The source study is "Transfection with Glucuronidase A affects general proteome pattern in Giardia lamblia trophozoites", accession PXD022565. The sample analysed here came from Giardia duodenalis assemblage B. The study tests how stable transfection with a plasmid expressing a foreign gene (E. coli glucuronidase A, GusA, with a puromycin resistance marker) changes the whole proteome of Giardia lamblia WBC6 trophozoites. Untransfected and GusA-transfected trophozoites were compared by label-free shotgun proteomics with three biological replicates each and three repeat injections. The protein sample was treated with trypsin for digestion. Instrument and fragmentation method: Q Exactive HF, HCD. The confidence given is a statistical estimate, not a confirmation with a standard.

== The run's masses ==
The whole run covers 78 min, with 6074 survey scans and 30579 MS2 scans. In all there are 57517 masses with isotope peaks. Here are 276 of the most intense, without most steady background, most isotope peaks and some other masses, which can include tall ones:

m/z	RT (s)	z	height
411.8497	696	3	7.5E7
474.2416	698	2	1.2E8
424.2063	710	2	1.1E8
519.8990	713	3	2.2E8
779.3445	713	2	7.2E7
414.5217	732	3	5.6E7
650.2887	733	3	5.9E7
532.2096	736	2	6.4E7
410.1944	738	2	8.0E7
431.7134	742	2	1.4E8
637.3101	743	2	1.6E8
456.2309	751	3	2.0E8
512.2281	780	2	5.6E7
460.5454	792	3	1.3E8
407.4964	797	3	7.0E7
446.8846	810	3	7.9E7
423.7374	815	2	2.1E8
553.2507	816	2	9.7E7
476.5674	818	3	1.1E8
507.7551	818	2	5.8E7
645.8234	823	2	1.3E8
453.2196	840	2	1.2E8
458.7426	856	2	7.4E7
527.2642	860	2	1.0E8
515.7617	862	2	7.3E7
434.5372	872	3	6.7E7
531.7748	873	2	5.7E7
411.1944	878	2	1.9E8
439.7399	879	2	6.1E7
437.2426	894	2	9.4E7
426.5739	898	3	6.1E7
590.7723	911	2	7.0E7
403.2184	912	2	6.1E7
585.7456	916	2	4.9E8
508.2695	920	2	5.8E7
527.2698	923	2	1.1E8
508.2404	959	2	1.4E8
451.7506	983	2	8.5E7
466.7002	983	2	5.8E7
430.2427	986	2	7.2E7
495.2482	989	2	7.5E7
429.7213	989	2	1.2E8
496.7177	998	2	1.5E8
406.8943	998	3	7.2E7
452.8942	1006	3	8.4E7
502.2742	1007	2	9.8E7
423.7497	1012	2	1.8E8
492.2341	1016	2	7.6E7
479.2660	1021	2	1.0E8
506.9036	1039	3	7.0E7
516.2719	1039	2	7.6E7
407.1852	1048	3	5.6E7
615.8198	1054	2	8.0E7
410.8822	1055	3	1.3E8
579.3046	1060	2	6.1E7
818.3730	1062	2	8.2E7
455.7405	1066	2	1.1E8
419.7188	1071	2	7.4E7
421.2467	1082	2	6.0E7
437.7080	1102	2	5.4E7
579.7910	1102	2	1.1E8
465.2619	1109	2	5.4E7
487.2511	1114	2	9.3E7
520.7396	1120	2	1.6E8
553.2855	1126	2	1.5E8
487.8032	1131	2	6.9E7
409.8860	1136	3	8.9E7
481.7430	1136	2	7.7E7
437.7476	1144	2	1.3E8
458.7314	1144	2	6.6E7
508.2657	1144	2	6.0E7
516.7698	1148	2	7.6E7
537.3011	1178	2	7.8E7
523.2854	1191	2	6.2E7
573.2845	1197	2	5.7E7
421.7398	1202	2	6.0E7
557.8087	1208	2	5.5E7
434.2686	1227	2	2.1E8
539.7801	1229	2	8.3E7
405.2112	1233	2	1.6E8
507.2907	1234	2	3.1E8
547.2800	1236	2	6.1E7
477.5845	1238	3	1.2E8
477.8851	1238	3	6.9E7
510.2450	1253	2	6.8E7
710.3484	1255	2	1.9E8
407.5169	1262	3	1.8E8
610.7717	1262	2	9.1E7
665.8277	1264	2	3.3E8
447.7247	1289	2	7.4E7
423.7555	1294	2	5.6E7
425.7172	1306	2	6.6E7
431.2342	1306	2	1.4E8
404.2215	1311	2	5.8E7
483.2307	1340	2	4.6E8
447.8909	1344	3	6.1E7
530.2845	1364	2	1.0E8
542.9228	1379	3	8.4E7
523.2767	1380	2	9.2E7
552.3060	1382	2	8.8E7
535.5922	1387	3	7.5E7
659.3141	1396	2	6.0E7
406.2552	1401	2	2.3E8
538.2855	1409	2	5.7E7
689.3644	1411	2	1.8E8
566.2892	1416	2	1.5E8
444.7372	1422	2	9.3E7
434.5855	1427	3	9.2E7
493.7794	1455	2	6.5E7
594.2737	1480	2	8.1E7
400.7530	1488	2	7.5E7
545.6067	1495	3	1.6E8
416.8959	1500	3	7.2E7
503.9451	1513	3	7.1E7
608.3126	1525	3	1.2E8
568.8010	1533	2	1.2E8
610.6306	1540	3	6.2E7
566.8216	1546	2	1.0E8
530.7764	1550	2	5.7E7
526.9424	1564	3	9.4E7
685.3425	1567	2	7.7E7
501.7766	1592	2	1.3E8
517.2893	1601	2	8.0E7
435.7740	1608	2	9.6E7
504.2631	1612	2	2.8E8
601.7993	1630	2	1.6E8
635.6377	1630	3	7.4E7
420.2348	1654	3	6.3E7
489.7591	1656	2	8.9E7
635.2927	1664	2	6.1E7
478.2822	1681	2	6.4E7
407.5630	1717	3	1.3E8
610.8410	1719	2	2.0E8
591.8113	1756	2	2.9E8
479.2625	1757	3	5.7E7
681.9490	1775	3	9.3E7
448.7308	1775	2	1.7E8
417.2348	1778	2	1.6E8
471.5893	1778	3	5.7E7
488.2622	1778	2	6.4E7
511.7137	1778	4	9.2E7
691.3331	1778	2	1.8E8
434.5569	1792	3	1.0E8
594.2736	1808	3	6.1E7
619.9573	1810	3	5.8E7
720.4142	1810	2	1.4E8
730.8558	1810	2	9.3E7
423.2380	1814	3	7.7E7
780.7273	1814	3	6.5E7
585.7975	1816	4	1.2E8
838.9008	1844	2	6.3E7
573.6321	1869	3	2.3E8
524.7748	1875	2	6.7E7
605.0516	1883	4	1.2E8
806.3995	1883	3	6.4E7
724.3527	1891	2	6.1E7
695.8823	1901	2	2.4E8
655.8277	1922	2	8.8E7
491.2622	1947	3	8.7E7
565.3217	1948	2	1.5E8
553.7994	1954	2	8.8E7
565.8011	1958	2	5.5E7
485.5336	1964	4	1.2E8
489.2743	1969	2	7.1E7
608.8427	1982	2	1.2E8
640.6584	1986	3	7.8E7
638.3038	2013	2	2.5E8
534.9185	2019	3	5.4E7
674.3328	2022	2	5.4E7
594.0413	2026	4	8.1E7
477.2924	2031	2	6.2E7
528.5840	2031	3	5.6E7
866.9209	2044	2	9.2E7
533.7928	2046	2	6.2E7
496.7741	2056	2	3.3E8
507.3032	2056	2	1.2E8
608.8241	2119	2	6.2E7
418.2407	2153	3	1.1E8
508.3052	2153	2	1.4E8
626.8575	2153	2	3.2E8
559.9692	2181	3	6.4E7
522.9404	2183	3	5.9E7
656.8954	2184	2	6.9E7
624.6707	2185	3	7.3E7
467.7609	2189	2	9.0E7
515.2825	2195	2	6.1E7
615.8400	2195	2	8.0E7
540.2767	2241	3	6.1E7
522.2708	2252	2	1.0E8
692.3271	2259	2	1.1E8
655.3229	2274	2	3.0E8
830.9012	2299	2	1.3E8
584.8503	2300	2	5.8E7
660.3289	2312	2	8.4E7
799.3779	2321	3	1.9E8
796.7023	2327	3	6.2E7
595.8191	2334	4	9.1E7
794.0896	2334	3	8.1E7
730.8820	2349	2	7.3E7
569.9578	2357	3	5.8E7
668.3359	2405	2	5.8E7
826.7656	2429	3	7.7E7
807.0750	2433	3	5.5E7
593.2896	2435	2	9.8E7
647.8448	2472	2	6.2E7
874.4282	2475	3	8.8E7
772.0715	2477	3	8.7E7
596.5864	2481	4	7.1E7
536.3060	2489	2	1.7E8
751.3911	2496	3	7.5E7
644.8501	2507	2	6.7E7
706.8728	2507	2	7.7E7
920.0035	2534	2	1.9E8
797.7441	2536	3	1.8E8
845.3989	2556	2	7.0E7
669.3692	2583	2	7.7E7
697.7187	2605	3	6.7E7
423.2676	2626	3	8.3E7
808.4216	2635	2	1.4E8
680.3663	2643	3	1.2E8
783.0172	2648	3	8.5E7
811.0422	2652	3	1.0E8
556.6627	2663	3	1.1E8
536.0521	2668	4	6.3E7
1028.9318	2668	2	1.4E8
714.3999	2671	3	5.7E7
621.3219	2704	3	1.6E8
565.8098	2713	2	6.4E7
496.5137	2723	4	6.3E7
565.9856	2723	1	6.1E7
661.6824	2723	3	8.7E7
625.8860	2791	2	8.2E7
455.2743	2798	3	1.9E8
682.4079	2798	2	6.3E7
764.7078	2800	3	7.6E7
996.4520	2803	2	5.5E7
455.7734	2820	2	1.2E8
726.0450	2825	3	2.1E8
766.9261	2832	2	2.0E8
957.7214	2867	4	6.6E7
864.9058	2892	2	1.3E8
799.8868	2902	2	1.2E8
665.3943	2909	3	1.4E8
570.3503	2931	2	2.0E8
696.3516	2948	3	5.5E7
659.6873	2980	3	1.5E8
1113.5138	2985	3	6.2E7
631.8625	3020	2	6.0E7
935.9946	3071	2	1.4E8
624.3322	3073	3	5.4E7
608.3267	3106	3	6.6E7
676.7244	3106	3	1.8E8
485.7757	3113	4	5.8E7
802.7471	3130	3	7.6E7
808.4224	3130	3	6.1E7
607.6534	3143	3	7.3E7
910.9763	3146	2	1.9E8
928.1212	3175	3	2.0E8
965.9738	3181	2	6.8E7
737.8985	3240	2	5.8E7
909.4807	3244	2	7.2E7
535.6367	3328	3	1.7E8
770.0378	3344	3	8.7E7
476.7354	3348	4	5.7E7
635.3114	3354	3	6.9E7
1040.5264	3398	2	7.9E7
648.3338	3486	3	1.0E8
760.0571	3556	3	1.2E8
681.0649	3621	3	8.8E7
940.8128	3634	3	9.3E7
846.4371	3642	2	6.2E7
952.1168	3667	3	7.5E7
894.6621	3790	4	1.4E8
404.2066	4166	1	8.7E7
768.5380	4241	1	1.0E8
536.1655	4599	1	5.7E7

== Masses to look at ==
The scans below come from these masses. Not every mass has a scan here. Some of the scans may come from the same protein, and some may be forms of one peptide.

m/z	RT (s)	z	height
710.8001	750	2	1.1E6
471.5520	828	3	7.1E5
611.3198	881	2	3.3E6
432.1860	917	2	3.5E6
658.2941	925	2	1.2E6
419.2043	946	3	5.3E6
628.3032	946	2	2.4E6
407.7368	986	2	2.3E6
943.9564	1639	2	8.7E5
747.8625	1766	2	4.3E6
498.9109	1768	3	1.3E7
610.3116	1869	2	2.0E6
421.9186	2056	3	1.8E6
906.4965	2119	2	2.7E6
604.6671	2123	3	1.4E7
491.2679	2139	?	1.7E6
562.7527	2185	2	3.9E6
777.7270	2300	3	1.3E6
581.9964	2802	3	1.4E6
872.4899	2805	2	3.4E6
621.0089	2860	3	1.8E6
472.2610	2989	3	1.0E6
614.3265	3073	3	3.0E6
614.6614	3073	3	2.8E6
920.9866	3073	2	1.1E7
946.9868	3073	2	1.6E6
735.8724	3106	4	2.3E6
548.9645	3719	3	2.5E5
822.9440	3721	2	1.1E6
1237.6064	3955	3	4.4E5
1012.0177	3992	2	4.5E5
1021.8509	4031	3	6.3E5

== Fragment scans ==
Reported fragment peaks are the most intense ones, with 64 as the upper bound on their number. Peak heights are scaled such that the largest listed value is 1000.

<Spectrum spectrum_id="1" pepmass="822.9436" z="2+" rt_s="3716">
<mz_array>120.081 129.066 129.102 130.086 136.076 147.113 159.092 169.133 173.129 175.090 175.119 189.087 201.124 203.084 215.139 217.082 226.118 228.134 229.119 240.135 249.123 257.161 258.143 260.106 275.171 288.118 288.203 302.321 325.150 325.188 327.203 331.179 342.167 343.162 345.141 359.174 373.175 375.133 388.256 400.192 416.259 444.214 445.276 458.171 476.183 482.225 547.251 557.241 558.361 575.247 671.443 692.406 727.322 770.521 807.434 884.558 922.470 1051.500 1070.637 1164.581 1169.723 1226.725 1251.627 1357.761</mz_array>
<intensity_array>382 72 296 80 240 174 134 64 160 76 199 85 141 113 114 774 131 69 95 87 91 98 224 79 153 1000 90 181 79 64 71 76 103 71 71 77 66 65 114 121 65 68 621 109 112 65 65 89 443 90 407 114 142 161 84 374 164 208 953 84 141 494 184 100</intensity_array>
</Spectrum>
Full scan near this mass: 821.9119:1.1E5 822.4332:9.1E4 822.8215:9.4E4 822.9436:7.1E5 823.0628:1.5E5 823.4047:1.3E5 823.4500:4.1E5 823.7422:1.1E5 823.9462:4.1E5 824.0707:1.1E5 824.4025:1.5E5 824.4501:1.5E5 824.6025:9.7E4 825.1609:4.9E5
Explained peaks: 129.102 is y1-H2O, 130.086 is y1-NH3, 147.113 is y1, 159.092 is Imm-W, 175.090 is internal AM-CO, 189.087 is a2, 203.084 is internal AM, 217.082 is b2, 257.161 is y2-H2O, 258.143 is y2-NH3, 260.106 is internal AMG, 275.171 is y2, 288.118 is b3, 327.203 is internal NVL, 359.174 is internal AMGV, 375.133 is internal DAMG, 388.256 is y3, 445.276 is y4, 458.171 is b5-H2O, 476.183 is b5, 547.251 is a6, 557.241 is b6-H2O, 558.361 is y5, 575.247 is b6, 671.443 is y6, 770.521 is y7, 884.558 is y8, 1070.637 is y9, 1226.725 is y11, 1357.761 is y12
Sequence: TDAMGVWNVLLGLQK
Confidence in the match: 99%
Source protein: ABC transporter/ ATP-binding protein (QR46_1146, A0A132NYT2)

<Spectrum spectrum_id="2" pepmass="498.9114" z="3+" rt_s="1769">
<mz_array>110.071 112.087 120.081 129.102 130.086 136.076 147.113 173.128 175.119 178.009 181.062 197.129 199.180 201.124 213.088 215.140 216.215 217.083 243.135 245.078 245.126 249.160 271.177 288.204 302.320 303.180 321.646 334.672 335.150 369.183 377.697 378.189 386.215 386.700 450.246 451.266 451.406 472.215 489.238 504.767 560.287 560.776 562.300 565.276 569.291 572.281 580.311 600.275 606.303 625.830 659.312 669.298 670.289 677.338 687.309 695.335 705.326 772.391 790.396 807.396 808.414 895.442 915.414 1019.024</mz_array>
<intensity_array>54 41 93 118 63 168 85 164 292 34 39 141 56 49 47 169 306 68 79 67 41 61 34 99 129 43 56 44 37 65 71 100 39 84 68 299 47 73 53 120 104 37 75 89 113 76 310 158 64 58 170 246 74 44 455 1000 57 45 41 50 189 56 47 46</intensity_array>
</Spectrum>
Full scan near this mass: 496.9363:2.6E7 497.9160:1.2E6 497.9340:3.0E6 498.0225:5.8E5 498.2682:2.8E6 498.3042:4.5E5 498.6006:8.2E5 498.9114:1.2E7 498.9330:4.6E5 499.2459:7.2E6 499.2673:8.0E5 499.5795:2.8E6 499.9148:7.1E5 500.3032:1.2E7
Explained peaks: 112.087 is Imm-R-NH3, 136.076 is Imm-Y, 173.128 is internal SI-CO, 175.119 is y1, 201.124 is internal SI, 217.083 is internal DE-CO, 245.078 is internal DE, 271.177 is y2-NH3, 288.204 is y2, 335.150 is b6-H2O++, 451.266 is y3, 472.215 is b4, 562.300 is y4-H2O, 572.281 is a5, 580.311 is y4, 600.275 is b5, 659.312 is a6, 669.298 is b6-H2O, 670.289 is b6-NH3, 687.309 is b6, 695.335 is y5, 808.414 is y6, 895.442 is y7, 915.414 is b8
Sequence: ADREQSIDEYLR
Confidence in the match: 99%

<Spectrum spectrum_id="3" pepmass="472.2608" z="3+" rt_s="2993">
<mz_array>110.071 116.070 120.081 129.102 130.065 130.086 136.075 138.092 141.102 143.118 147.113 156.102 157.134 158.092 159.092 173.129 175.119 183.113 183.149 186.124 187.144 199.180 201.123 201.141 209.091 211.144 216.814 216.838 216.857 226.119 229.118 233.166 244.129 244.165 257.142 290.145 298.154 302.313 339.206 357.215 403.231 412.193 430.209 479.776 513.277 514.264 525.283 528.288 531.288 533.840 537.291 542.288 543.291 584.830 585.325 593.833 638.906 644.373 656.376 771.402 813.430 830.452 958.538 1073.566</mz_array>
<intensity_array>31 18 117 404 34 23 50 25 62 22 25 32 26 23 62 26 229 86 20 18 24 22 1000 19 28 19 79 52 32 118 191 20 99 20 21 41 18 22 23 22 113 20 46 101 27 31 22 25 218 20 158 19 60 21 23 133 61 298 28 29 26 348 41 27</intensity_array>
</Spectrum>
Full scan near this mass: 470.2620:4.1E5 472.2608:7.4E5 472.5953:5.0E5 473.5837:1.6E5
Explained peaks: 158.092 is y1-NH3, 159.092 is Imm-W, 175.119 is y1, 201.123 is a2, 229.118 is b2, 244.129 is internal DK, 257.142 is y4-H2O++, 290.145 is y2, 357.215 is internal IDK, 403.231 is y3, 430.209 is internal DKW, 479.776 is y7++, 513.277 is y4-H2O, 514.264 is y4-NH3, 528.288 is y8-H2O++, 531.288 is y4, 537.291 is y8++, 543.291 is internal IDKW, 584.830 is y9-H2O++, 585.325 is b5, 593.833 is y9++, 644.373 is y5, 771.402 is b6, 813.430 is y6-NH3, 830.452 is y6, 958.538 is y7, 1073.566 is y8
Sequence: DLIDKWLQLDR
Confidence in the match: 99%

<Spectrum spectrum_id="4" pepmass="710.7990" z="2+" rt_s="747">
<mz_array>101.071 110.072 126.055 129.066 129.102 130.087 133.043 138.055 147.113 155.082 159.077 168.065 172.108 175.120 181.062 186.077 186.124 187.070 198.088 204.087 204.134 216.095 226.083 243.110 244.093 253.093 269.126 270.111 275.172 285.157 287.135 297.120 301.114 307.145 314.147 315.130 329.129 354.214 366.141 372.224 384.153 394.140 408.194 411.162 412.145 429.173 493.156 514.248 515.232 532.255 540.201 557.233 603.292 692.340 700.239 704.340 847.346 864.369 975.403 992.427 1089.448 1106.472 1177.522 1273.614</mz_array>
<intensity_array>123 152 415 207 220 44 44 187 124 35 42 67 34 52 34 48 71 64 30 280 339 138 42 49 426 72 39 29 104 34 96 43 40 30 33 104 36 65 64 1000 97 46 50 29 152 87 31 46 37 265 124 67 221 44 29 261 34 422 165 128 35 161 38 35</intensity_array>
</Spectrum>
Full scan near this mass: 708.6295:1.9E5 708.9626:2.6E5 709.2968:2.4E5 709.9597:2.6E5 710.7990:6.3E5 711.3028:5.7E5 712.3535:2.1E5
Explained peaks: 101.071 is a2, 129.066 is b2, 129.102 is y1-H2O, 130.087 is y1-NH3, 133.043 is Imm-C(cam), 147.113 is y1, 159.077 is internal AD-CO, 186.124 is y2-H2O, 187.070 is internal AD, 204.134 is y2, 216.095 is a3, 226.083 is b3-H2O, 243.110 is internal NQ, 244.093 is b3, 275.172 is y3, 287.135 is a4, 297.120 is b4-H2O, 301.114 is internal DAN, 314.147 is internal ANQ, 315.130 is b4, 329.129 is internal AC[Carbamidomethyl]P, 354.214 is y4-H2O, 372.224 is y4, 411.162 is b5-H2O, 412.145 is b5-NH3, 429.173 is b5, 493.156 is internal C[Carbamidomethyl]TAC[Carbamidomethyl], 515.232 is y5-NH3, 532.255 is y5, 540.201 is b6-NH3, 557.233 is b6, 603.292 is y6, 700.239 is b7-NH3, 704.340 is y7, 847.346 is y8-NH3, 864.369 is y8, 975.403 is y9-NH3, 992.427 is y9, 1089.448 is y10-NH3, 1106.472 is y10
Sequence: GADANQC[Carbamidomethyl]TAC[Carbamidomethyl]PAGK
Confidence in the match: 99%

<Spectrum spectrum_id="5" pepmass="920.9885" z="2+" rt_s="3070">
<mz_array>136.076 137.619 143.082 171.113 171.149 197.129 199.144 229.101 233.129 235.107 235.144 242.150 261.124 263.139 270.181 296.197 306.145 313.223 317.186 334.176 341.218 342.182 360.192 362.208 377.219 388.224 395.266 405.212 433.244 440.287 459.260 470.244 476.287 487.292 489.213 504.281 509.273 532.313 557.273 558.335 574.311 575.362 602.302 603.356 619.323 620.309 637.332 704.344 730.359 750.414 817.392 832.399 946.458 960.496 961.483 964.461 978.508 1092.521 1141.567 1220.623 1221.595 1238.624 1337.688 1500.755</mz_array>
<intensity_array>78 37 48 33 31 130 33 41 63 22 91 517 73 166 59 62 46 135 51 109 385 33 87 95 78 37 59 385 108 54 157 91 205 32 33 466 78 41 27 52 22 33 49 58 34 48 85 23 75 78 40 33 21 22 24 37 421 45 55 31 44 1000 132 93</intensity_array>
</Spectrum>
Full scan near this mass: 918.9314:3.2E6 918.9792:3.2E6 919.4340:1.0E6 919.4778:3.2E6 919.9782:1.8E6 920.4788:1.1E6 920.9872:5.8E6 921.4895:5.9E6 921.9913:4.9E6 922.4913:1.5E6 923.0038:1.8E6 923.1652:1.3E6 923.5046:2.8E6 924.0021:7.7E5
Explained peaks: 136.076 is Imm-Y, 143.082 is b2, 171.113 is internal AV, 171.149 is internal VV-CO, 197.129 is internal VP, 199.144 is internal VV, 229.101 is internal PM, 233.129 is internal PY-CO, 235.107 is internal SF, 235.144 is internal VY-CO, 242.150 is b3, 261.124 is internal PY, 263.139 is internal VY, 270.181 is internal AVV, 313.223 is a4, 341.218 is b4, 360.192 is internal YVP, 362.208 is internal VVY, 405.212 is y3-NH3, 433.244 is internal AVVY, 459.260 is internal VYVP, 470.244 is internal PMLQ, 476.287 is a5, 489.213 is internal PYPM, 504.281 is b5, 509.273 is y4, 557.273 is internal PMLQS, 602.302 is internal PYPML, 603.356 is b6, 619.323 is y5-H2O, 620.309 is y5-NH3, 637.332 is y5, 704.344 is internal PMLQSF, 730.359 is internal PYPMLQ, 750.414 is y6, 960.496 is y8-H2O, 961.483 is y8-NH3, 978.508 is y8, 1141.567 is y9, 1220.623 is y10-H2O, 1221.595 is y10-NH3, 1238.624 is y10, 1337.688 is y11, 1500.755 is y12
Sequence: AAVVYVPYPMLQSFQK
Confidence in the match: 99%

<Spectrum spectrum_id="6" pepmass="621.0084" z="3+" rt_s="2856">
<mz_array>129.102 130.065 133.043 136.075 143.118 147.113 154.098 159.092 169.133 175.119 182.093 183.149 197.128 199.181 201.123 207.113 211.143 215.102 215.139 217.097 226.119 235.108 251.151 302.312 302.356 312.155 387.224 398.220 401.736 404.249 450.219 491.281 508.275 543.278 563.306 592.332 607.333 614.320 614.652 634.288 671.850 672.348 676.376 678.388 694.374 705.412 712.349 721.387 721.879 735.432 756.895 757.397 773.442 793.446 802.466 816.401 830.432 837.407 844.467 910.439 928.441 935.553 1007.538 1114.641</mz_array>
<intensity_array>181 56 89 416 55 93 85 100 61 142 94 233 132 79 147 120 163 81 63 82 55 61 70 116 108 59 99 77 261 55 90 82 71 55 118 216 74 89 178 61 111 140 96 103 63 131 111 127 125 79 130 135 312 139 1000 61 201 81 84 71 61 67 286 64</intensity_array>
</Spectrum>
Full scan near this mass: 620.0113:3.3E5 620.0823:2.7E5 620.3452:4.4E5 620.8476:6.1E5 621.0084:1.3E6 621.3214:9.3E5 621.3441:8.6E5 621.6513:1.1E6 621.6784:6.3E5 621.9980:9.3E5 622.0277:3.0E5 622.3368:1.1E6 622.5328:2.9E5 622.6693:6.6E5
Explained peaks: 129.102 is y1-H2O, 147.113 is y1, 387.224 is y4-NH3, 401.736 is y8++, 404.249 is y4, 491.281 is y5, 543.278 is internal PLTSGS, 592.332 is y6, 634.288 is b6, 705.412 is y7, 802.466 is y8, 1114.641 is y12
Sequence: STTVNMIAGAIPLTSGSIK
Confidence in the match: 90%
Source protein: ABC transporter/ ATP-binding protein (QR46_1146, A0A132NYT2)
Likely co-fragmented peptide: IHFPLC[Carbamidomethyl]SYAPIISSEK/3 at m/z 621.32, with 251.151 is b2, 398.220 is b3, 450.219 is y4, 563.306 is y5, 773.442 is y7, 1007.538 is y9

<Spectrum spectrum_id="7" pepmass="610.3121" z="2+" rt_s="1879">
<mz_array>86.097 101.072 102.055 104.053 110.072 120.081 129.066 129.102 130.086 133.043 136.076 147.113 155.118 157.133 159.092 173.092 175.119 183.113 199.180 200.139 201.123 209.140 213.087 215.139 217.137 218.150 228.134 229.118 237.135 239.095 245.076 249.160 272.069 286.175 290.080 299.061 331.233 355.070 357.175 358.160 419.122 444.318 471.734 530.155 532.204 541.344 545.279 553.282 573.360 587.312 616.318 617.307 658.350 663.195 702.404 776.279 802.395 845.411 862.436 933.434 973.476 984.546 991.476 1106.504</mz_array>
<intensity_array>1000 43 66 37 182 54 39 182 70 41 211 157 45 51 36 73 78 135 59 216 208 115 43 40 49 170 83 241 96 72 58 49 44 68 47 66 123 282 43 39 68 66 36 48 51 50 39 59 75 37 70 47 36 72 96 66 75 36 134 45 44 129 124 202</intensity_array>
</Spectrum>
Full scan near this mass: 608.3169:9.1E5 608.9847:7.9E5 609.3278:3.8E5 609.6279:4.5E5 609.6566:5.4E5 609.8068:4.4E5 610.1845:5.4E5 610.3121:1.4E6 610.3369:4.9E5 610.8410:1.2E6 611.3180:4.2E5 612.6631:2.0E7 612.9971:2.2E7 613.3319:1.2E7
Explained peaks: 86.097 is Imm-L/I, 102.055 is Imm-E, 129.102 is y1-H2O, 130.086 is y1-NH3, 147.113 is y1, 200.139 is a2, 228.134 is b2, 357.175 is b3, 553.282 is y10++
Sequence: NLESSLDSINK
Confidence in the match: 60%
Not ruled out: TALMWAAQNGR as its M+1 isotope (15%)
More than one peptide fits the precursor and some of the fragments.
Source protein: Uncharacterized protein (QR46_4179, A0A132NP14), if the peptide is right

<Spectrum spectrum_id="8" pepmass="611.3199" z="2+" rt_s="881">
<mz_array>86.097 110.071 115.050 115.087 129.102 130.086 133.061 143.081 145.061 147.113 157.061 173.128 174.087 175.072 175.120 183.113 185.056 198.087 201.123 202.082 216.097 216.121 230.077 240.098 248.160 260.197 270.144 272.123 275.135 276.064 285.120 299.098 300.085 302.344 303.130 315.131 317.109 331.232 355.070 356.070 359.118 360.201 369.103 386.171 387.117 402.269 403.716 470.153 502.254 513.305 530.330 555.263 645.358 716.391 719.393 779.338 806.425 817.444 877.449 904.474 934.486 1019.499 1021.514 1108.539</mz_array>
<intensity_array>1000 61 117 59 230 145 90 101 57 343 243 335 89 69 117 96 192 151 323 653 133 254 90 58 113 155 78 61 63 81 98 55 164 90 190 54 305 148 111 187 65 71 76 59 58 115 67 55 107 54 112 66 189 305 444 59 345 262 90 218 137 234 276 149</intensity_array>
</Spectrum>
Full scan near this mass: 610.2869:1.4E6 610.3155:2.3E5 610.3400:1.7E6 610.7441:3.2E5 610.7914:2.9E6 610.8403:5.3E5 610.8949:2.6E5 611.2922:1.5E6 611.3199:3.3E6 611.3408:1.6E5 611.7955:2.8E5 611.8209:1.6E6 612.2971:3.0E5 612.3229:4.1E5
Explained peaks: 86.097 is Imm-L/I, 129.102 is y1-H2O, 130.086 is y1-NH3, 147.113 is y1, 173.128 is a2, 183.113 is b2-H2O, 198.087 is internal SGA-H2O, 201.123 is b2, 216.097 is internal SGA, 248.160 is y2, 270.144 is b3-H2O, 272.123 is internal SPS, 303.130 is internal SSGA, 360.201 is y7++, 403.716 is y8++, 502.254 is y11-H2O++, 719.393 is y7, 806.425 is y8, 934.486 is y10, 1021.514 is y11, 1108.539 is y12
Sequence: ISSGASPSSTVTK
Confidence in the match: 99%

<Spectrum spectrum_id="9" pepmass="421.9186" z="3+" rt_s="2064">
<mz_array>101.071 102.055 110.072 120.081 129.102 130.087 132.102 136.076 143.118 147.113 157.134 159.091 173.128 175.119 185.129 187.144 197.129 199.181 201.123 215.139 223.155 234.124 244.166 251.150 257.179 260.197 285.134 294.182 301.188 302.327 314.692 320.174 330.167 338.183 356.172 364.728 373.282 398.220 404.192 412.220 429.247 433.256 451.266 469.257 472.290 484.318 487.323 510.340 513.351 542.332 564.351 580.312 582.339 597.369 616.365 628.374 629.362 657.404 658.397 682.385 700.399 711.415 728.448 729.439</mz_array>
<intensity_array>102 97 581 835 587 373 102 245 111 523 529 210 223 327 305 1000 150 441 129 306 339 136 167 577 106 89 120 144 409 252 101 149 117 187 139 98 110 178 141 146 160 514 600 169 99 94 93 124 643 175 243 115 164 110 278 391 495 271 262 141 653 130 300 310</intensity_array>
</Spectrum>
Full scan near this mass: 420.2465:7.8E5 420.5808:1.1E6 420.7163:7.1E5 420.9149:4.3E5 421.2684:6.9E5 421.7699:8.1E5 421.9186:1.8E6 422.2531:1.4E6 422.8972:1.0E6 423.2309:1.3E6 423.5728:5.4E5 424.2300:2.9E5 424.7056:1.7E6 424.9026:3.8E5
Explained peaks: 101.071 is Imm-Q, 110.072 is Imm-H, 129.102 is y1-H2O, 130.087 is y1-NH3, 147.113 is y1, 223.155 is a2, 244.166 is y2, 251.150 is b2, 301.188 is y3, 320.174 is b3-H2O, 338.183 is b3, 412.220 is y4-NH3, 429.247 is y4, 433.256 is b4-H2O, 451.266 is b4, 542.332 is y5, 564.351 is b5, 629.362 is y6, 682.385 is y7-H2O, 700.399 is y7
Sequence: HISIIASLQGPK
Confidence in the match: 99%
Likely co-fragmented peptide: LAFHLLK/2 at m/z 421.27, with 185.129 is b2, 260.197 is y2, 373.282 is y3, 469.257 is b4, 510.340 is y4, 582.339 is b5, 728.448 is y6

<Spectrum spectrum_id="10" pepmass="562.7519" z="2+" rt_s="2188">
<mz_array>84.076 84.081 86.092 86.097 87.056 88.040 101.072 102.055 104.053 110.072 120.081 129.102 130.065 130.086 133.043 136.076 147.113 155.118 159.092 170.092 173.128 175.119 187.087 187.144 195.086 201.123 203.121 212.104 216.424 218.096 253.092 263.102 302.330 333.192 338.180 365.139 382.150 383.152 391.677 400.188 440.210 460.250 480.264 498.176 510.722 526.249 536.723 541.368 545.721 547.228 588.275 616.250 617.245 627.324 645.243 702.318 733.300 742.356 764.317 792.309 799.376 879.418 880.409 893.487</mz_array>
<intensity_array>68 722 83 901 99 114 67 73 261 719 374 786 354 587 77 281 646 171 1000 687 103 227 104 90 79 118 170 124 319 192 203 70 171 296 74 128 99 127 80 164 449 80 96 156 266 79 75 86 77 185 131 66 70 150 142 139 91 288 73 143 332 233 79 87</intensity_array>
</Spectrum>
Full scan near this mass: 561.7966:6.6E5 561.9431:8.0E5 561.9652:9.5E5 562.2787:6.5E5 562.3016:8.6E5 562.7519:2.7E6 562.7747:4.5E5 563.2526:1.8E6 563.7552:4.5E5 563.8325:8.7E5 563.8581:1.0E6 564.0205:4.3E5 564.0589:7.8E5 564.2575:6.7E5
Explained peaks: 84.081 is Imm-K-NH3, 87.056 is a1, 88.040 is Imm-D, 104.053 is Imm-M, 110.072 is Imm-H, 120.081 is Imm-F, 129.102 is y1-H2O, 130.086 is y1-NH3, 147.113 is y1, 159.092 is Imm-W, 218.096 is a2, 253.092 is internal HD, 263.102 is internal DF, 333.192 is y2, 365.139 is b3-H2O, 383.152 is b3, 440.210 is y6++, 480.264 is y3, 498.176 is b4, 547.228 is internal HDFF, 627.324 is y4, 645.243 is b5, 742.356 is y5, 764.317 is a6, 792.309 is b6, 879.418 is y6
Sequence: NMHDFFWK
Confidence in the match: 99%

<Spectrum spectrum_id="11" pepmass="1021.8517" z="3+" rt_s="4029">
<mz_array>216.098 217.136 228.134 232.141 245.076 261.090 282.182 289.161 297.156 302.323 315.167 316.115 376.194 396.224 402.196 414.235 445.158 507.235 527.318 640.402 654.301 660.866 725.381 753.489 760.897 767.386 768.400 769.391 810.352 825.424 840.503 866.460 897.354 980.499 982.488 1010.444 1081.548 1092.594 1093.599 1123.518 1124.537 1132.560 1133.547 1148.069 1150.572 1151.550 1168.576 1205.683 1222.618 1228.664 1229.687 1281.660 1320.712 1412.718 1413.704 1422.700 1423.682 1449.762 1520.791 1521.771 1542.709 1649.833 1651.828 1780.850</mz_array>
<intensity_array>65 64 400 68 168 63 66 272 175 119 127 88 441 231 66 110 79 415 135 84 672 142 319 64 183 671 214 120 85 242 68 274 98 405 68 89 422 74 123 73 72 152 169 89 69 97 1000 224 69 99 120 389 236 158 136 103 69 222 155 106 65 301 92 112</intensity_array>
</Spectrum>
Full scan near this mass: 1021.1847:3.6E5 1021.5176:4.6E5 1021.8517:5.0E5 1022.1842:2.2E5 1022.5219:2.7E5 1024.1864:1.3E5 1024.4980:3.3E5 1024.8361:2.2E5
Explained peaks: 216.098 is internal TN, 228.134 is b2, 232.141 is y2, 245.076 is internal DE, 261.090 is internal EM, 289.161 is y3, 297.156 is b3-H2O, 315.167 is b3, 316.115 is internal DEA, 376.194 is y4, 396.224 is b4-H2O, 402.196 is internal STNV, 414.235 is b4, 445.158 is internal DEAE, 507.235 is y5, 527.318 is b5, 640.402 is b6, 654.301 is y6, 660.866 is b12++, 725.381 is b13++, 753.489 is b7, 760.897 is b14++, 767.386 is y7, 825.424 is b15++, 840.503 is b8, 866.460 is y8, 980.499 is y9, 982.488 is b18-NH3++, 1081.548 is y10, 1092.594 is b10, 1093.599 is b10 M+1, 1148.069 is b21++, 1150.572 is y11-H2O, 1151.550 is y11-NH3, 1168.576 is y11, 1205.683 is b11, 1281.660 is y12, 1320.712 is b12, 1412.718 is y13, 1449.762 is b13, 1520.791 is b14, 1649.833 is b15, 1780.850 is b16
Sequence: NISVILISHDLDEAEMLSTNVLFMSGGR as its M+2 isotope
Confidence in the match: 99%
Source protein: ABC transporter/ ATP-binding protein (QR46_1146, A0A132NYT2)

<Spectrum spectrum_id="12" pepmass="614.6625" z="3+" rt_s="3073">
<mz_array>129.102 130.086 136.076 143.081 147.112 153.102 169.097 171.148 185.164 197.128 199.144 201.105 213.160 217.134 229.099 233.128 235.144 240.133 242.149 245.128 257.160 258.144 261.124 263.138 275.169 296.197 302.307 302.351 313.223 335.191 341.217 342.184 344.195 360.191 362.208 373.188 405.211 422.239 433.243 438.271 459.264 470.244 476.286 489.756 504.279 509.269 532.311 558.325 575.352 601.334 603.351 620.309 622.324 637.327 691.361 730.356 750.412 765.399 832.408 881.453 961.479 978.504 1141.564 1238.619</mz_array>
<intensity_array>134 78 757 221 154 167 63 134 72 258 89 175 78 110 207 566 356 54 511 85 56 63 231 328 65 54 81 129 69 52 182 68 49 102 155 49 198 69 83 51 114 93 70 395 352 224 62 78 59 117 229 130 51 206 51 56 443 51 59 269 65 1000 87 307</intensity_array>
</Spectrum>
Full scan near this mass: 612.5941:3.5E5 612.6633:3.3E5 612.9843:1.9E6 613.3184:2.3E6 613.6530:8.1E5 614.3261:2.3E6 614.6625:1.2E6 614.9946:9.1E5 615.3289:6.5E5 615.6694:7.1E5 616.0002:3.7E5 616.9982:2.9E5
Explained peaks: 129.102 is y1-H2O, 130.086 is y1-NH3, 136.076 is Imm-Y, 143.081 is b2, 147.112 is y1, 171.148 is internal VV-CO, 197.128 is internal VP, 199.144 is internal VV, 201.105 is internal PM-CO, 229.099 is internal PM, 233.128 is internal PY-CO, 235.144 is internal VY-CO, 242.149 is b3, 257.160 is y2-H2O, 258.144 is y2-NH3, 261.124 is internal PY, 263.138 is internal VY, 275.169 is y2, 313.223 is a4, 341.217 is b4, 342.184 is internal PML, 360.191 is internal YVP, 362.208 is internal VVY, 373.188 is internal MLQ, 405.211 is y3-NH3, 422.239 is y3, 433.243 is internal AVVY, 470.244 is internal PMLQ, 476.286 is a5, 489.756 is y8++, 504.279 is b5, 509.269 is y4, 575.352 is a6, 603.351 is b6, 637.327 is y5, 730.356 is internal PYPMLQ, 750.412 is y6, 881.453 is y7, 961.479 is y8-NH3, 978.504 is y8, 1141.564 is y9, 1238.619 is y10
Sequence: AAVVYVPYPMLQSFQK as its M+1 isotope
Confidence in the match: 99%

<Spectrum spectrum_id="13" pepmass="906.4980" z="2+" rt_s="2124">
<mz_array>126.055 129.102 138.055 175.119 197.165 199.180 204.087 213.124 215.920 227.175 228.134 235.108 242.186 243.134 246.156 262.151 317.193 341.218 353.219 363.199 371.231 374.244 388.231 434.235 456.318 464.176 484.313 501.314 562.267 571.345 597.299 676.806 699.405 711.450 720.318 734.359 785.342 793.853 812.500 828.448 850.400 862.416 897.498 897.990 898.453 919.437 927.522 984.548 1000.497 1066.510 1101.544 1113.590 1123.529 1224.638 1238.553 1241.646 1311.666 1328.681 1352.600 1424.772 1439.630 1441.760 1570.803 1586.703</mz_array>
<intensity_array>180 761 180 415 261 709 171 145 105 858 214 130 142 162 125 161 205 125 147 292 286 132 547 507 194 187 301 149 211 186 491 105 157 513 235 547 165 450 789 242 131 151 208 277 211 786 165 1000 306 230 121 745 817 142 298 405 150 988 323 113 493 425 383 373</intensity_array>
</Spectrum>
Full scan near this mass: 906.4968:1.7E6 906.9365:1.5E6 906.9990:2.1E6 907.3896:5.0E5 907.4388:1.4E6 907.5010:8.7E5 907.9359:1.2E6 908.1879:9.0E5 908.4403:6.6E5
Explained peaks: 175.119 is y1, 242.186 is b2, 243.134 is internal IE, 246.156 is y2, 317.193 is y3, 353.219 is b3-H2O, 371.231 is b3, 388.231 is y4, 434.235 is b8-H2O++, 456.318 is a4, 484.313 is b4, 501.314 is y5, 571.345 is b5, 699.405 is b6, 711.450 is y7, 812.500 is y8, 828.448 is b7, 897.498 is p-H2O++, 897.990 is p-NH3++, 927.522 is y9, 984.548 is y10, 1000.497 is b9, 1101.544 is b10, 1113.590 is y11, 1241.646 is y12, 1328.681 is y13, 1424.772 is b13, 1441.760 is y14, 1570.803 is y15
Sequence: KIELSQEGDTPLIAAAR
Confidence in the match: 99%
Likely co-fragmented peptide: ILFSNDGFGQHYATSR/2 at m/z 906.94, with 227.175 is b2, 262.151 is y2, 363.199 is y3, 374.244 is b3, 597.299 is y5, 734.359 is y6, 862.416 is y7, 919.437 is y8, 1066.510 is y9, 1123.529 is y10, 1238.553 is y11, 1352.600 is y12, 1439.630 is y13, 1586.703 is y14

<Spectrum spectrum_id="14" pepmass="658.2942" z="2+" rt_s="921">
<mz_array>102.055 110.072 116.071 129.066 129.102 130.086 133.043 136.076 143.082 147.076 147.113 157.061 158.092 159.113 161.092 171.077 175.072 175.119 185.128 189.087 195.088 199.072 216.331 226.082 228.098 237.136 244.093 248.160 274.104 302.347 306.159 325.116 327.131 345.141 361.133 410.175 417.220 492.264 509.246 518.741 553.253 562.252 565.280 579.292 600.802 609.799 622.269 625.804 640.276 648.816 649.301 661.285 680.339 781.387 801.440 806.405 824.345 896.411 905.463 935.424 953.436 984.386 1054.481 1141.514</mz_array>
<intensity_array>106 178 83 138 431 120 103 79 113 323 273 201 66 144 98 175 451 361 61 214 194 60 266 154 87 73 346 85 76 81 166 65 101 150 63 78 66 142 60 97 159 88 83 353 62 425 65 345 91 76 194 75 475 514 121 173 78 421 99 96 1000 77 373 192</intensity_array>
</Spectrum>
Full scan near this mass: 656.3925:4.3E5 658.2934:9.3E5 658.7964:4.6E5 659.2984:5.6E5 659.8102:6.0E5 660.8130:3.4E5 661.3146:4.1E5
Explained peaks: 147.076 is a2, 157.061 is b2-H2O, 158.092 is y1-NH3, 161.092 is internal ST-CO, 171.077 is internal ST-H2O, 175.072 is b2, 175.119 is y1, 189.087 is internal ST, 244.093 is b3-H2O, 274.104 is internal TGD, 306.159 is y2, 345.141 is b4-H2O, 361.133 is internal STGD, 492.264 is y4, 518.741 is y10-H2O++, 562.252 is y11-H2O++, 579.292 is y5, 680.339 is y6, 781.387 is y7, 896.411 is y8, 935.424 is y9-H2O, 953.436 is y9, 1054.481 is y10, 1141.514 is y11
Sequence: SSSTGDTTSSVMR
Confidence in the match: 99%
Source protein: Uncharacterized protein (QR46_4179, A0A132NP14)

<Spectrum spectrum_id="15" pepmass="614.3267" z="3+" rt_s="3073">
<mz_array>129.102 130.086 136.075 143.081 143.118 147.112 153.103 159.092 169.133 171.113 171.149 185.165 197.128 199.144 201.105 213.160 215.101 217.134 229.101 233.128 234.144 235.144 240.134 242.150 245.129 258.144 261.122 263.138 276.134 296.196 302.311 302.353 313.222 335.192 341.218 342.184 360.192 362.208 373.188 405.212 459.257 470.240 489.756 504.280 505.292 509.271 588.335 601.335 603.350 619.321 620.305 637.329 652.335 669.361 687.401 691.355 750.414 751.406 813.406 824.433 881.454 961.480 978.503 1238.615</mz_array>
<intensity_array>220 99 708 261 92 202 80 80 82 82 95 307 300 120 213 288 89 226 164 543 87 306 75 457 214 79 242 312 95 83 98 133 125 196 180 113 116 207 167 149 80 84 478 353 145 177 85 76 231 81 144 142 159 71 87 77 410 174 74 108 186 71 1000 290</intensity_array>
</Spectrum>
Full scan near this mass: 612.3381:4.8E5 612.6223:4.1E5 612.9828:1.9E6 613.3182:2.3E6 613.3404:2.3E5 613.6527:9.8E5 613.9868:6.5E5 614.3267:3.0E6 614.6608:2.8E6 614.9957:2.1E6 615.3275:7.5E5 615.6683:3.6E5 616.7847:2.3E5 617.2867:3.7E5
The same neutral mass as scan 5, in a different charge state and at about the same time. Recurring here: scan 5's b4, b5, b6, y4, y5, y6, y8 and y10.
Explained peaks: 129.102 is y1-H2O, 130.086 is y1-NH3, 136.075 is Imm-Y, 143.081 is b2, 143.118 is internal AV-CO, 147.112 is y1, 169.133 is internal VP-CO, 171.113 is internal AV, 171.149 is internal VV-CO, 197.128 is internal VP, 199.144 is internal VV, 201.105 is internal PM-CO, 229.101 is internal PM, 233.128 is internal PY-CO, 235.144 is internal VY-CO, 242.150 is b3, 258.144 is y2-NH3, 261.122 is internal PY, 263.138 is internal VY, 276.134 is internal FQ, 313.222 is a4, 341.218 is b4, 342.184 is internal PML, 360.192 is internal YVP, 362.208 is internal VVY, 373.188 is internal MLQ, 405.212 is y3-NH3, 459.257 is internal VYVP, 470.240 is internal PMLQ, 489.756 is y8++, 504.280 is b5, 509.271 is y4, 603.350 is b6, 619.321 is y5-H2O, 620.305 is y5-NH3, 637.329 is y5, 750.414 is y6, 881.454 is y7, 961.480 is y8-NH3, 978.503 is y8, 1238.615 is y10
Sequence: AAVVYVPYPMLQSFQK
Confidence in the match: 99%

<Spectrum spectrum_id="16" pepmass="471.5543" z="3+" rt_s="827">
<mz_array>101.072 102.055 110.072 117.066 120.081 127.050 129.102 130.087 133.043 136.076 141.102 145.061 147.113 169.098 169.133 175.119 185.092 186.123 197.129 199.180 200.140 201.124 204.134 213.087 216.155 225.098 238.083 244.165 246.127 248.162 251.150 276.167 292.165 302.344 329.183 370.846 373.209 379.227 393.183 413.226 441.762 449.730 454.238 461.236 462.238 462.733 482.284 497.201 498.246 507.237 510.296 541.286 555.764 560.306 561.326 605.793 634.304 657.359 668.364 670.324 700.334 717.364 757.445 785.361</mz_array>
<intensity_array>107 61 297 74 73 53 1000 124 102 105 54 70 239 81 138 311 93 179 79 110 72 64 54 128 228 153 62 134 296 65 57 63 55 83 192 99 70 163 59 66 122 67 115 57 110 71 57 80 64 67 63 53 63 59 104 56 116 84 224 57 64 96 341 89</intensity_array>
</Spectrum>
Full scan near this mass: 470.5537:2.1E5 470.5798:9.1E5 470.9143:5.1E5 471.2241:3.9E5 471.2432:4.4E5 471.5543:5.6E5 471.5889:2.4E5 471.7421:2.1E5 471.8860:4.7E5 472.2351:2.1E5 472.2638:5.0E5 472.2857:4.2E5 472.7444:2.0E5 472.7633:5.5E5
Explained peaks: 101.072 is a1, 102.055 is Imm-E, 110.072 is Imm-H, 175.119 is y1, 276.167 is y2, 370.846 is y9+++, 393.183 is y6++, 413.226 is y3, 449.730 is y7++, 497.201 is b5-H2O, 507.237 is y8++, 541.286 is y4, 555.764 is y9++, 670.324 is y5, 785.361 is y6
Sequence: QSSPDIDEQHTR
Confidence in the match: 90%

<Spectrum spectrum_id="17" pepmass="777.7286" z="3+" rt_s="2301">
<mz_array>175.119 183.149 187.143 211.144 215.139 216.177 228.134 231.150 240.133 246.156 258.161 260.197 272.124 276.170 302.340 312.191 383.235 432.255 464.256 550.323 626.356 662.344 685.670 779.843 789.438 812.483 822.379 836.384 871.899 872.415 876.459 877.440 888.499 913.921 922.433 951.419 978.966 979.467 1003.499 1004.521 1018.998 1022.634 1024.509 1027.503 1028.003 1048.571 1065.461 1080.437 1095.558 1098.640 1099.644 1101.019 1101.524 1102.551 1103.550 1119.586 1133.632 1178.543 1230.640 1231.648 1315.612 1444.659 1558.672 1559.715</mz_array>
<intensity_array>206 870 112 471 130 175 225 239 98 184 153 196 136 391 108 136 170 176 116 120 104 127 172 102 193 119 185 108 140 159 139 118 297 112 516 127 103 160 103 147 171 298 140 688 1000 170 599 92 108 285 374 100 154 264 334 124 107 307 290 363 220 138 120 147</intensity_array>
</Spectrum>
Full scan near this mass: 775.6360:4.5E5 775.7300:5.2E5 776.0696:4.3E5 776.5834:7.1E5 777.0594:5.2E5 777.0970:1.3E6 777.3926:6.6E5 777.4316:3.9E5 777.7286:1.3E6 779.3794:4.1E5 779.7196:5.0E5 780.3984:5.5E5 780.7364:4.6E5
Explained peaks: 175.119 is y1, 258.161 is b2-H2O, 276.170 is b2, 312.191 is internal PIT, 432.255 is y4, 662.344 is y6, 779.843 is y13++, 822.379 is y7, 836.384 is y14++, 871.899 is y15++, 913.921 is y16-NH3++, 922.433 is y16++, 951.419 is y8, 978.966 is y17++, 979.467 is y17++ M+1, 1018.998 is y18-NH3++, 1027.503 is y18++, 1028.003 is y18++ M+1, 1065.461 is y9, 1101.019 is y19++, 1101.524 is y19++ M+1, 1133.632 is b10-H2O, 1178.543 is y10, 1315.612 is y11, 1444.659 is y12, 1558.672 is y13
Sequence: KFPITALNEHINEC[Carbamidomethyl]TESLGR as its M+2 isotope
Confidence in the match: 99%

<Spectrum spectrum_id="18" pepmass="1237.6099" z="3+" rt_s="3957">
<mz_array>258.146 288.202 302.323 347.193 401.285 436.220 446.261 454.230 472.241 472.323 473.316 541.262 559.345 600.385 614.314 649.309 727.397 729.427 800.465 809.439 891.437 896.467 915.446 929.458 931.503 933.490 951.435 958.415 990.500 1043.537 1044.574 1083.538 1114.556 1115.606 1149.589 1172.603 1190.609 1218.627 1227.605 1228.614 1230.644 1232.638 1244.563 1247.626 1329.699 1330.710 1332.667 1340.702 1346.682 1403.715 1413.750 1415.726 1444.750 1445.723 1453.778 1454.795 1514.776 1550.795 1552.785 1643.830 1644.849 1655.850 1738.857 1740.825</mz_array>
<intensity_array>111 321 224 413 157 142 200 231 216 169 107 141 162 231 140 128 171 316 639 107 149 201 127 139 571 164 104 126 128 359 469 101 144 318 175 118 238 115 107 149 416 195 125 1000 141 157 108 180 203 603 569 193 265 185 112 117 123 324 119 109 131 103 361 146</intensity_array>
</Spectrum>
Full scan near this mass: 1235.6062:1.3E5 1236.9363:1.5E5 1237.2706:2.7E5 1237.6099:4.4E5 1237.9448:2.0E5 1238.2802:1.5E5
Explained peaks: 258.146 is y2-H2O, 347.193 is y3, 446.261 is y4, 454.230 is b5-NH3, 559.345 is y5, 809.439 is y7, 896.467 is y8, 929.458 is b19++, 958.415 is b9, 1043.537 is y9, 1172.603 is y10-H2O, 1190.609 is y10, 1244.563 is b12, 1247.626 is y11, 1329.699 is y12-NH3, 1330.710 is y12-NH3 M+1, 1332.667 is y26++, 1346.682 is y12, 1403.715 is y13, 1550.795 is y14, 1738.857 is y16
Sequence: VGLNSQDEDSAKPTSASGLIGMFGVGFFSSYLVAEK as its M+2 isotope
Confidence in the match: 90%

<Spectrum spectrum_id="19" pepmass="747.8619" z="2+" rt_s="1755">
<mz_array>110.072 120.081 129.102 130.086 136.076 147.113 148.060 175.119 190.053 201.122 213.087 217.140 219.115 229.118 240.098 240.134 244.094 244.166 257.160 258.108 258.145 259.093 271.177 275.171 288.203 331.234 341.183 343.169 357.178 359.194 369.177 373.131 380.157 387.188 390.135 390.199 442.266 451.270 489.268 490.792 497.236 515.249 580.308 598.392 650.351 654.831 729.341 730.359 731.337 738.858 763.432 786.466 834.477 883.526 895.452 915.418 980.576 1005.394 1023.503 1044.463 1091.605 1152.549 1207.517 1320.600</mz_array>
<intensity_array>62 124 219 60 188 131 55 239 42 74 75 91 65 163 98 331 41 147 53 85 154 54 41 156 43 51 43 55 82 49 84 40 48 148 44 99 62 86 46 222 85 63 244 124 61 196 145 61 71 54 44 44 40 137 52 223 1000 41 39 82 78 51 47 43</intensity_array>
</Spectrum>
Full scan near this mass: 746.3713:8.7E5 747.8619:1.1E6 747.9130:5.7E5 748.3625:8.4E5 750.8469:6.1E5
Same neutral mass as scan 2, at another charge and at about the same time. The peaks in common include that scan's b8, y1, y2, y3, y4 and y7.
Explained peaks: 136.076 is Imm-Y, 175.119 is y1, 271.177 is y2-NH3, 288.203 is y2, 343.169 is b3, 451.270 is y3, 580.308 is y4, 654.831 is y10++, 738.858 is p-H2O++, 895.452 is y7, 915.418 is b8, 1023.503 is y8, 1044.463 is b9, 1152.549 is y9, 1207.517 is b10, 1320.600 is b11
Sequence: ADREQSIDEYLR
Confidence in the match: 99%
Likely co-fragmented peptide: GTVEQPPSTPAVLAK/2 at m/z 747.91, with 147.113 is y1, 258.145 is b3, 331.234 is y3, 387.188 is b4, 515.249 is b5, 598.392 is y6, 786.466 is y8, 883.526 is y9, 980.576 is y10

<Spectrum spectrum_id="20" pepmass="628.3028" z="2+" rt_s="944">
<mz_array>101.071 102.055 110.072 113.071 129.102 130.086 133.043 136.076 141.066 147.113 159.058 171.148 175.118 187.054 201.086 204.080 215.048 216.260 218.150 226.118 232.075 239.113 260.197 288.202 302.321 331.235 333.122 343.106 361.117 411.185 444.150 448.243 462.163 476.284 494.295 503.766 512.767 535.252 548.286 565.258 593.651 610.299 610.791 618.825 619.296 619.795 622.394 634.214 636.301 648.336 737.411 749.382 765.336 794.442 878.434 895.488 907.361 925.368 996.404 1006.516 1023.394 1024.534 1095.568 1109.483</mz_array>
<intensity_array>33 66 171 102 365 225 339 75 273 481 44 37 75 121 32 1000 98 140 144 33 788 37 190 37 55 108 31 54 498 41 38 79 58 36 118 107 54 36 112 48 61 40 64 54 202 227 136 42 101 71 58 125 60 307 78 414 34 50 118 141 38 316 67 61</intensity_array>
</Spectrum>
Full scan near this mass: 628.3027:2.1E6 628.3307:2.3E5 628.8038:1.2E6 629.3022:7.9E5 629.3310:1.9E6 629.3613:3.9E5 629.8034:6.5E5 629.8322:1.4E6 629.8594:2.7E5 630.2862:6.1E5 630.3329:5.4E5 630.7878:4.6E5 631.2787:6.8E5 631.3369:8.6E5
Explained peaks: 102.055 is Imm-E, 129.102 is y1-H2O, 130.086 is y1-NH3, 133.043 is a1, 136.076 is Imm-Y, 147.113 is y1, 201.086 is internal AE, 204.080 is a2, 232.075 is b2, 260.197 is y2, 331.235 is y3, 333.122 is a3, 343.106 is b3-H2O, 361.117 is b3, 444.150 is b4-H2O, 448.243 is y8++, 462.163 is b4, 476.284 is y4-H2O, 494.295 is y4, 503.766 is y9-H2O++, 512.767 is y9++, 548.286 is y10++, 619.296 is p-H2O++, 619.795 is p-NH3++, 622.394 is y5, 634.214 is b6, 737.411 is y6, 794.442 is y7, 895.488 is y8, 907.361 is b8-H2O, 925.368 is b8, 996.404 is b9, 1006.516 is y9-H2O, 1024.534 is y9, 1095.568 is y10, 1109.483 is b10
Sequence: C[Carbamidomethyl]AETGDKYALK
Confidence in the match: 99%

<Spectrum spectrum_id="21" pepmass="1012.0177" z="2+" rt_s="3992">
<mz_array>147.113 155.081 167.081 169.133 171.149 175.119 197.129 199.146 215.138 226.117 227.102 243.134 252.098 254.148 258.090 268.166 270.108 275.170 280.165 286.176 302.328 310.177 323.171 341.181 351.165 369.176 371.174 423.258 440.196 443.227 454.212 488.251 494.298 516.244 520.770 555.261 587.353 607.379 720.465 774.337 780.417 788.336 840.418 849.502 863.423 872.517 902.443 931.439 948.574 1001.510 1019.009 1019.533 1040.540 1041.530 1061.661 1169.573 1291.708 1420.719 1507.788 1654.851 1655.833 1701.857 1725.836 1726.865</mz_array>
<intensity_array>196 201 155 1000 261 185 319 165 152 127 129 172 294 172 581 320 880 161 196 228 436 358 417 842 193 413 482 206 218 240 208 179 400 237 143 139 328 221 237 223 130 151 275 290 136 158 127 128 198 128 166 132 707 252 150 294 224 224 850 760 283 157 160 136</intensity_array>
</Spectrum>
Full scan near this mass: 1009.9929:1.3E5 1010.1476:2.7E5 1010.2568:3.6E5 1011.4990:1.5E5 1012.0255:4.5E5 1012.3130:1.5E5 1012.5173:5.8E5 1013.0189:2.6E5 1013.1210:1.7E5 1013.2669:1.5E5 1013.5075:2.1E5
Explained peaks: 147.113 is y1, 252.098 is b3-H2O, 254.148 is internal GPV, 270.108 is b3, 310.177 is y2, 341.181 is a4, 351.165 is b4-H2O, 369.176 is b4, 423.258 is y3, 488.251 is a5, 494.298 is y4, 516.244 is b5, 607.379 is y5, 720.465 is y6, 849.502 is y7, 948.574 is y8, 1061.661 is y9, 1291.708 is y11, 1507.788 is y13, 1654.851 is y14
Sequence: DGPVFSEDDLVELLALYK
Confidence in the match: 99%

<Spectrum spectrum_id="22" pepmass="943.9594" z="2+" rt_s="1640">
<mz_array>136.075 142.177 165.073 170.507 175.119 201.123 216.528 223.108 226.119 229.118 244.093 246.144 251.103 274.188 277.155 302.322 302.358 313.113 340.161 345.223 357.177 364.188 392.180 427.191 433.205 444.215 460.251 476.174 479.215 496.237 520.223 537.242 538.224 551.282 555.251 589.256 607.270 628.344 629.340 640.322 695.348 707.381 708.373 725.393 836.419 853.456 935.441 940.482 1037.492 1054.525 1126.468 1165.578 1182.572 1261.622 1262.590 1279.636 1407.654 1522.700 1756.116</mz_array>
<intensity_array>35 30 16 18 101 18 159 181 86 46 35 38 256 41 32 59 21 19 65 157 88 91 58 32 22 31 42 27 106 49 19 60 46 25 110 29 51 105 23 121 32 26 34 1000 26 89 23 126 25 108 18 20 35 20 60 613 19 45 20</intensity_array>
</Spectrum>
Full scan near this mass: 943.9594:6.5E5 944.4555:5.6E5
Explained peaks: 136.075 is Imm-Y, 175.119 is y1, 201.123 is internal LD-CO, 223.108 is a2, 226.119 is internal QP, 229.118 is internal LD, 244.093 is internal DQ, 251.103 is b2, 274.188 is y2, 277.155 is internal YL, 340.161 is internal PQN, 345.223 is y3, 357.177 is internal LDQ, 364.188 is b3, 392.180 is internal YLD, 427.191 is internal PQNS, 460.251 is y4, 479.215 is b4, 551.282 is internal PPADAV, 555.251 is internal PQNSQ, 589.256 is b5-H2O, 607.270 is b5, 628.344 is y6, 640.322 is y12++, 695.348 is y13-H2O++, 707.381 is y7-H2O, 708.373 is y7-NH3, 725.393 is y7, 836.419 is y8-NH3, 853.456 is y8, 940.482 is y9, 1037.492 is y10-NH3, 1054.525 is y10, 1182.572 is y11, 1261.622 is y12-H2O, 1279.636 is y12
Sequence: SYLDQPQNSQPPADAVR as its M+1 isotope
Confidence in the match: 99%

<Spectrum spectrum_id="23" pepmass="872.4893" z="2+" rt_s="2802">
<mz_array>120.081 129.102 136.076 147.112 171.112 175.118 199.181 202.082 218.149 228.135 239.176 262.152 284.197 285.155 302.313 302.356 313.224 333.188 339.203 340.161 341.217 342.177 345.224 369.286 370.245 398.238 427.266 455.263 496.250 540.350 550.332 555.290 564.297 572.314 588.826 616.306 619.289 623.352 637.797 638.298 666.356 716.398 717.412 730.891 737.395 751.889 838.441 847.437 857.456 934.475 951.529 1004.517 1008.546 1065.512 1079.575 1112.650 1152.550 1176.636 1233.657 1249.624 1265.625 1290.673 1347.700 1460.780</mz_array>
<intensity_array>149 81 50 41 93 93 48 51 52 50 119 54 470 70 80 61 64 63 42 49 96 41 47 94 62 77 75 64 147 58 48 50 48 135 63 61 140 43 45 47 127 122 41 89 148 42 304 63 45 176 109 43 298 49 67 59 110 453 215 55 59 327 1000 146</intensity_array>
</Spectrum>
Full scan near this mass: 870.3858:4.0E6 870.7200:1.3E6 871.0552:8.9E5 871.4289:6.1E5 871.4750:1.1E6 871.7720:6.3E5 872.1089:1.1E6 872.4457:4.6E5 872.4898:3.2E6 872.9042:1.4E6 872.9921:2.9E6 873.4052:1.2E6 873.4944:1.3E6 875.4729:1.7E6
Explained peaks: 136.076 is Imm-Y, 171.112 is b2, 175.118 is y1, 228.135 is internal IGG, 262.152 is y2, 284.197 is b3, 285.155 is internal IGGG, 333.188 is y3, 339.203 is internal PAGL, 341.217 is internal GIIG, 496.250 is y4, 550.332 is b7-H2O, 588.826 is y12++, 666.356 is y6, 730.891 is y16++, 737.395 is y7, 838.441 is y8, 951.529 is y9, 1008.546 is y10, 1079.575 is y11, 1176.636 is y12, 1233.657 is y13, 1290.673 is y14, 1347.700 is y15, 1460.780 is y16
Sequence: IGIIGGGPAGLTAGIYASR
Confidence in the match: 99%

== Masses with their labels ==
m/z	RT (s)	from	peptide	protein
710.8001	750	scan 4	GADANQC[Carbamidomethyl]TAC[Carbamidomethyl]PAGK	-
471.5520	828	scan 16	QSSPDIDEQHTR	-
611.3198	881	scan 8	ISSGASPSSTVTK	-
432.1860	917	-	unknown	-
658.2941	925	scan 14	SSSTGDTTSSVMR	Uncharacterized protein (A0A132NP14)
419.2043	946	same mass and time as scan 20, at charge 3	C[Carbamidomethyl]AETGDKYALK	-
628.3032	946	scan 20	C[Carbamidomethyl]AETGDKYALK	-
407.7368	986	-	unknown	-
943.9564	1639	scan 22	SYLDQPQNSQPPADAVR as its M+1 isotope	-
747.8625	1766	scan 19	ADREQSIDEYLR	-
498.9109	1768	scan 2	ADREQSIDEYLR	-
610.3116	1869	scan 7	NLESSLDSINK (uncertain)	Uncharacterized protein (A0A132NP14), if the peptide is right
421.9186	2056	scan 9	HISIIASLQGPK	-
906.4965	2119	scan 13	KIELSQEGDTPLIAAAR	-
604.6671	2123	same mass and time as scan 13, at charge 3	KIELSQEGDTPLIAAAR	-
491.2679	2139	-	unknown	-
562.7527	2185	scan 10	NMHDFFWK	-
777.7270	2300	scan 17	KFPITALNEHINEC[Carbamidomethyl]TESLGR as its M+2 isotope	-
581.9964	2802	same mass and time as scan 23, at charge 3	IGIIGGGPAGLTAGIYASR	-
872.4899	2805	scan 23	IGIIGGGPAGLTAGIYASR	-
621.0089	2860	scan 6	STTVNMIAGAIPLTSGSIK	ABC transporter/ ATP-binding protein (A0A132NYT2)
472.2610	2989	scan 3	DLIDKWLQLDR	-
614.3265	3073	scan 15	AAVVYVPYPMLQSFQK	-
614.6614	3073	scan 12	AAVVYVPYPMLQSFQK as its M+1 isotope	-
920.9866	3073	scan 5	AAVVYVPYPMLQSFQK	-
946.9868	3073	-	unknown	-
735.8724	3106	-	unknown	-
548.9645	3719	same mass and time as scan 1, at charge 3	TDAMGVWNVLLGLQK	ABC transporter/ ATP-binding protein (A0A132NYT2)
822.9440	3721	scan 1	TDAMGVWNVLLGLQK	ABC transporter/ ATP-binding protein (A0A132NYT2)
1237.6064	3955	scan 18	VGLNSQDEDSAKPTSASGLIGMFGVGFFSSYLVAEK as its M+2 isotope	-
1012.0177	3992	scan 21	DGPVFSEDDLVELLALYK	-
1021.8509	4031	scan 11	NISVILISHDLDEAEMLSTNVLFMSGGR as its M+2 isotope	ABC transporter/ ATP-binding protein (A0A132NYT2)

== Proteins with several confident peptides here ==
- Scans 1, 6 and 11: 3 peptides of ABC transporter/ ATP-binding protein (QR46_1146, A0A132NYT2). These scans cover residues 595-613, 710-724 and 726-753 of its 850 residues.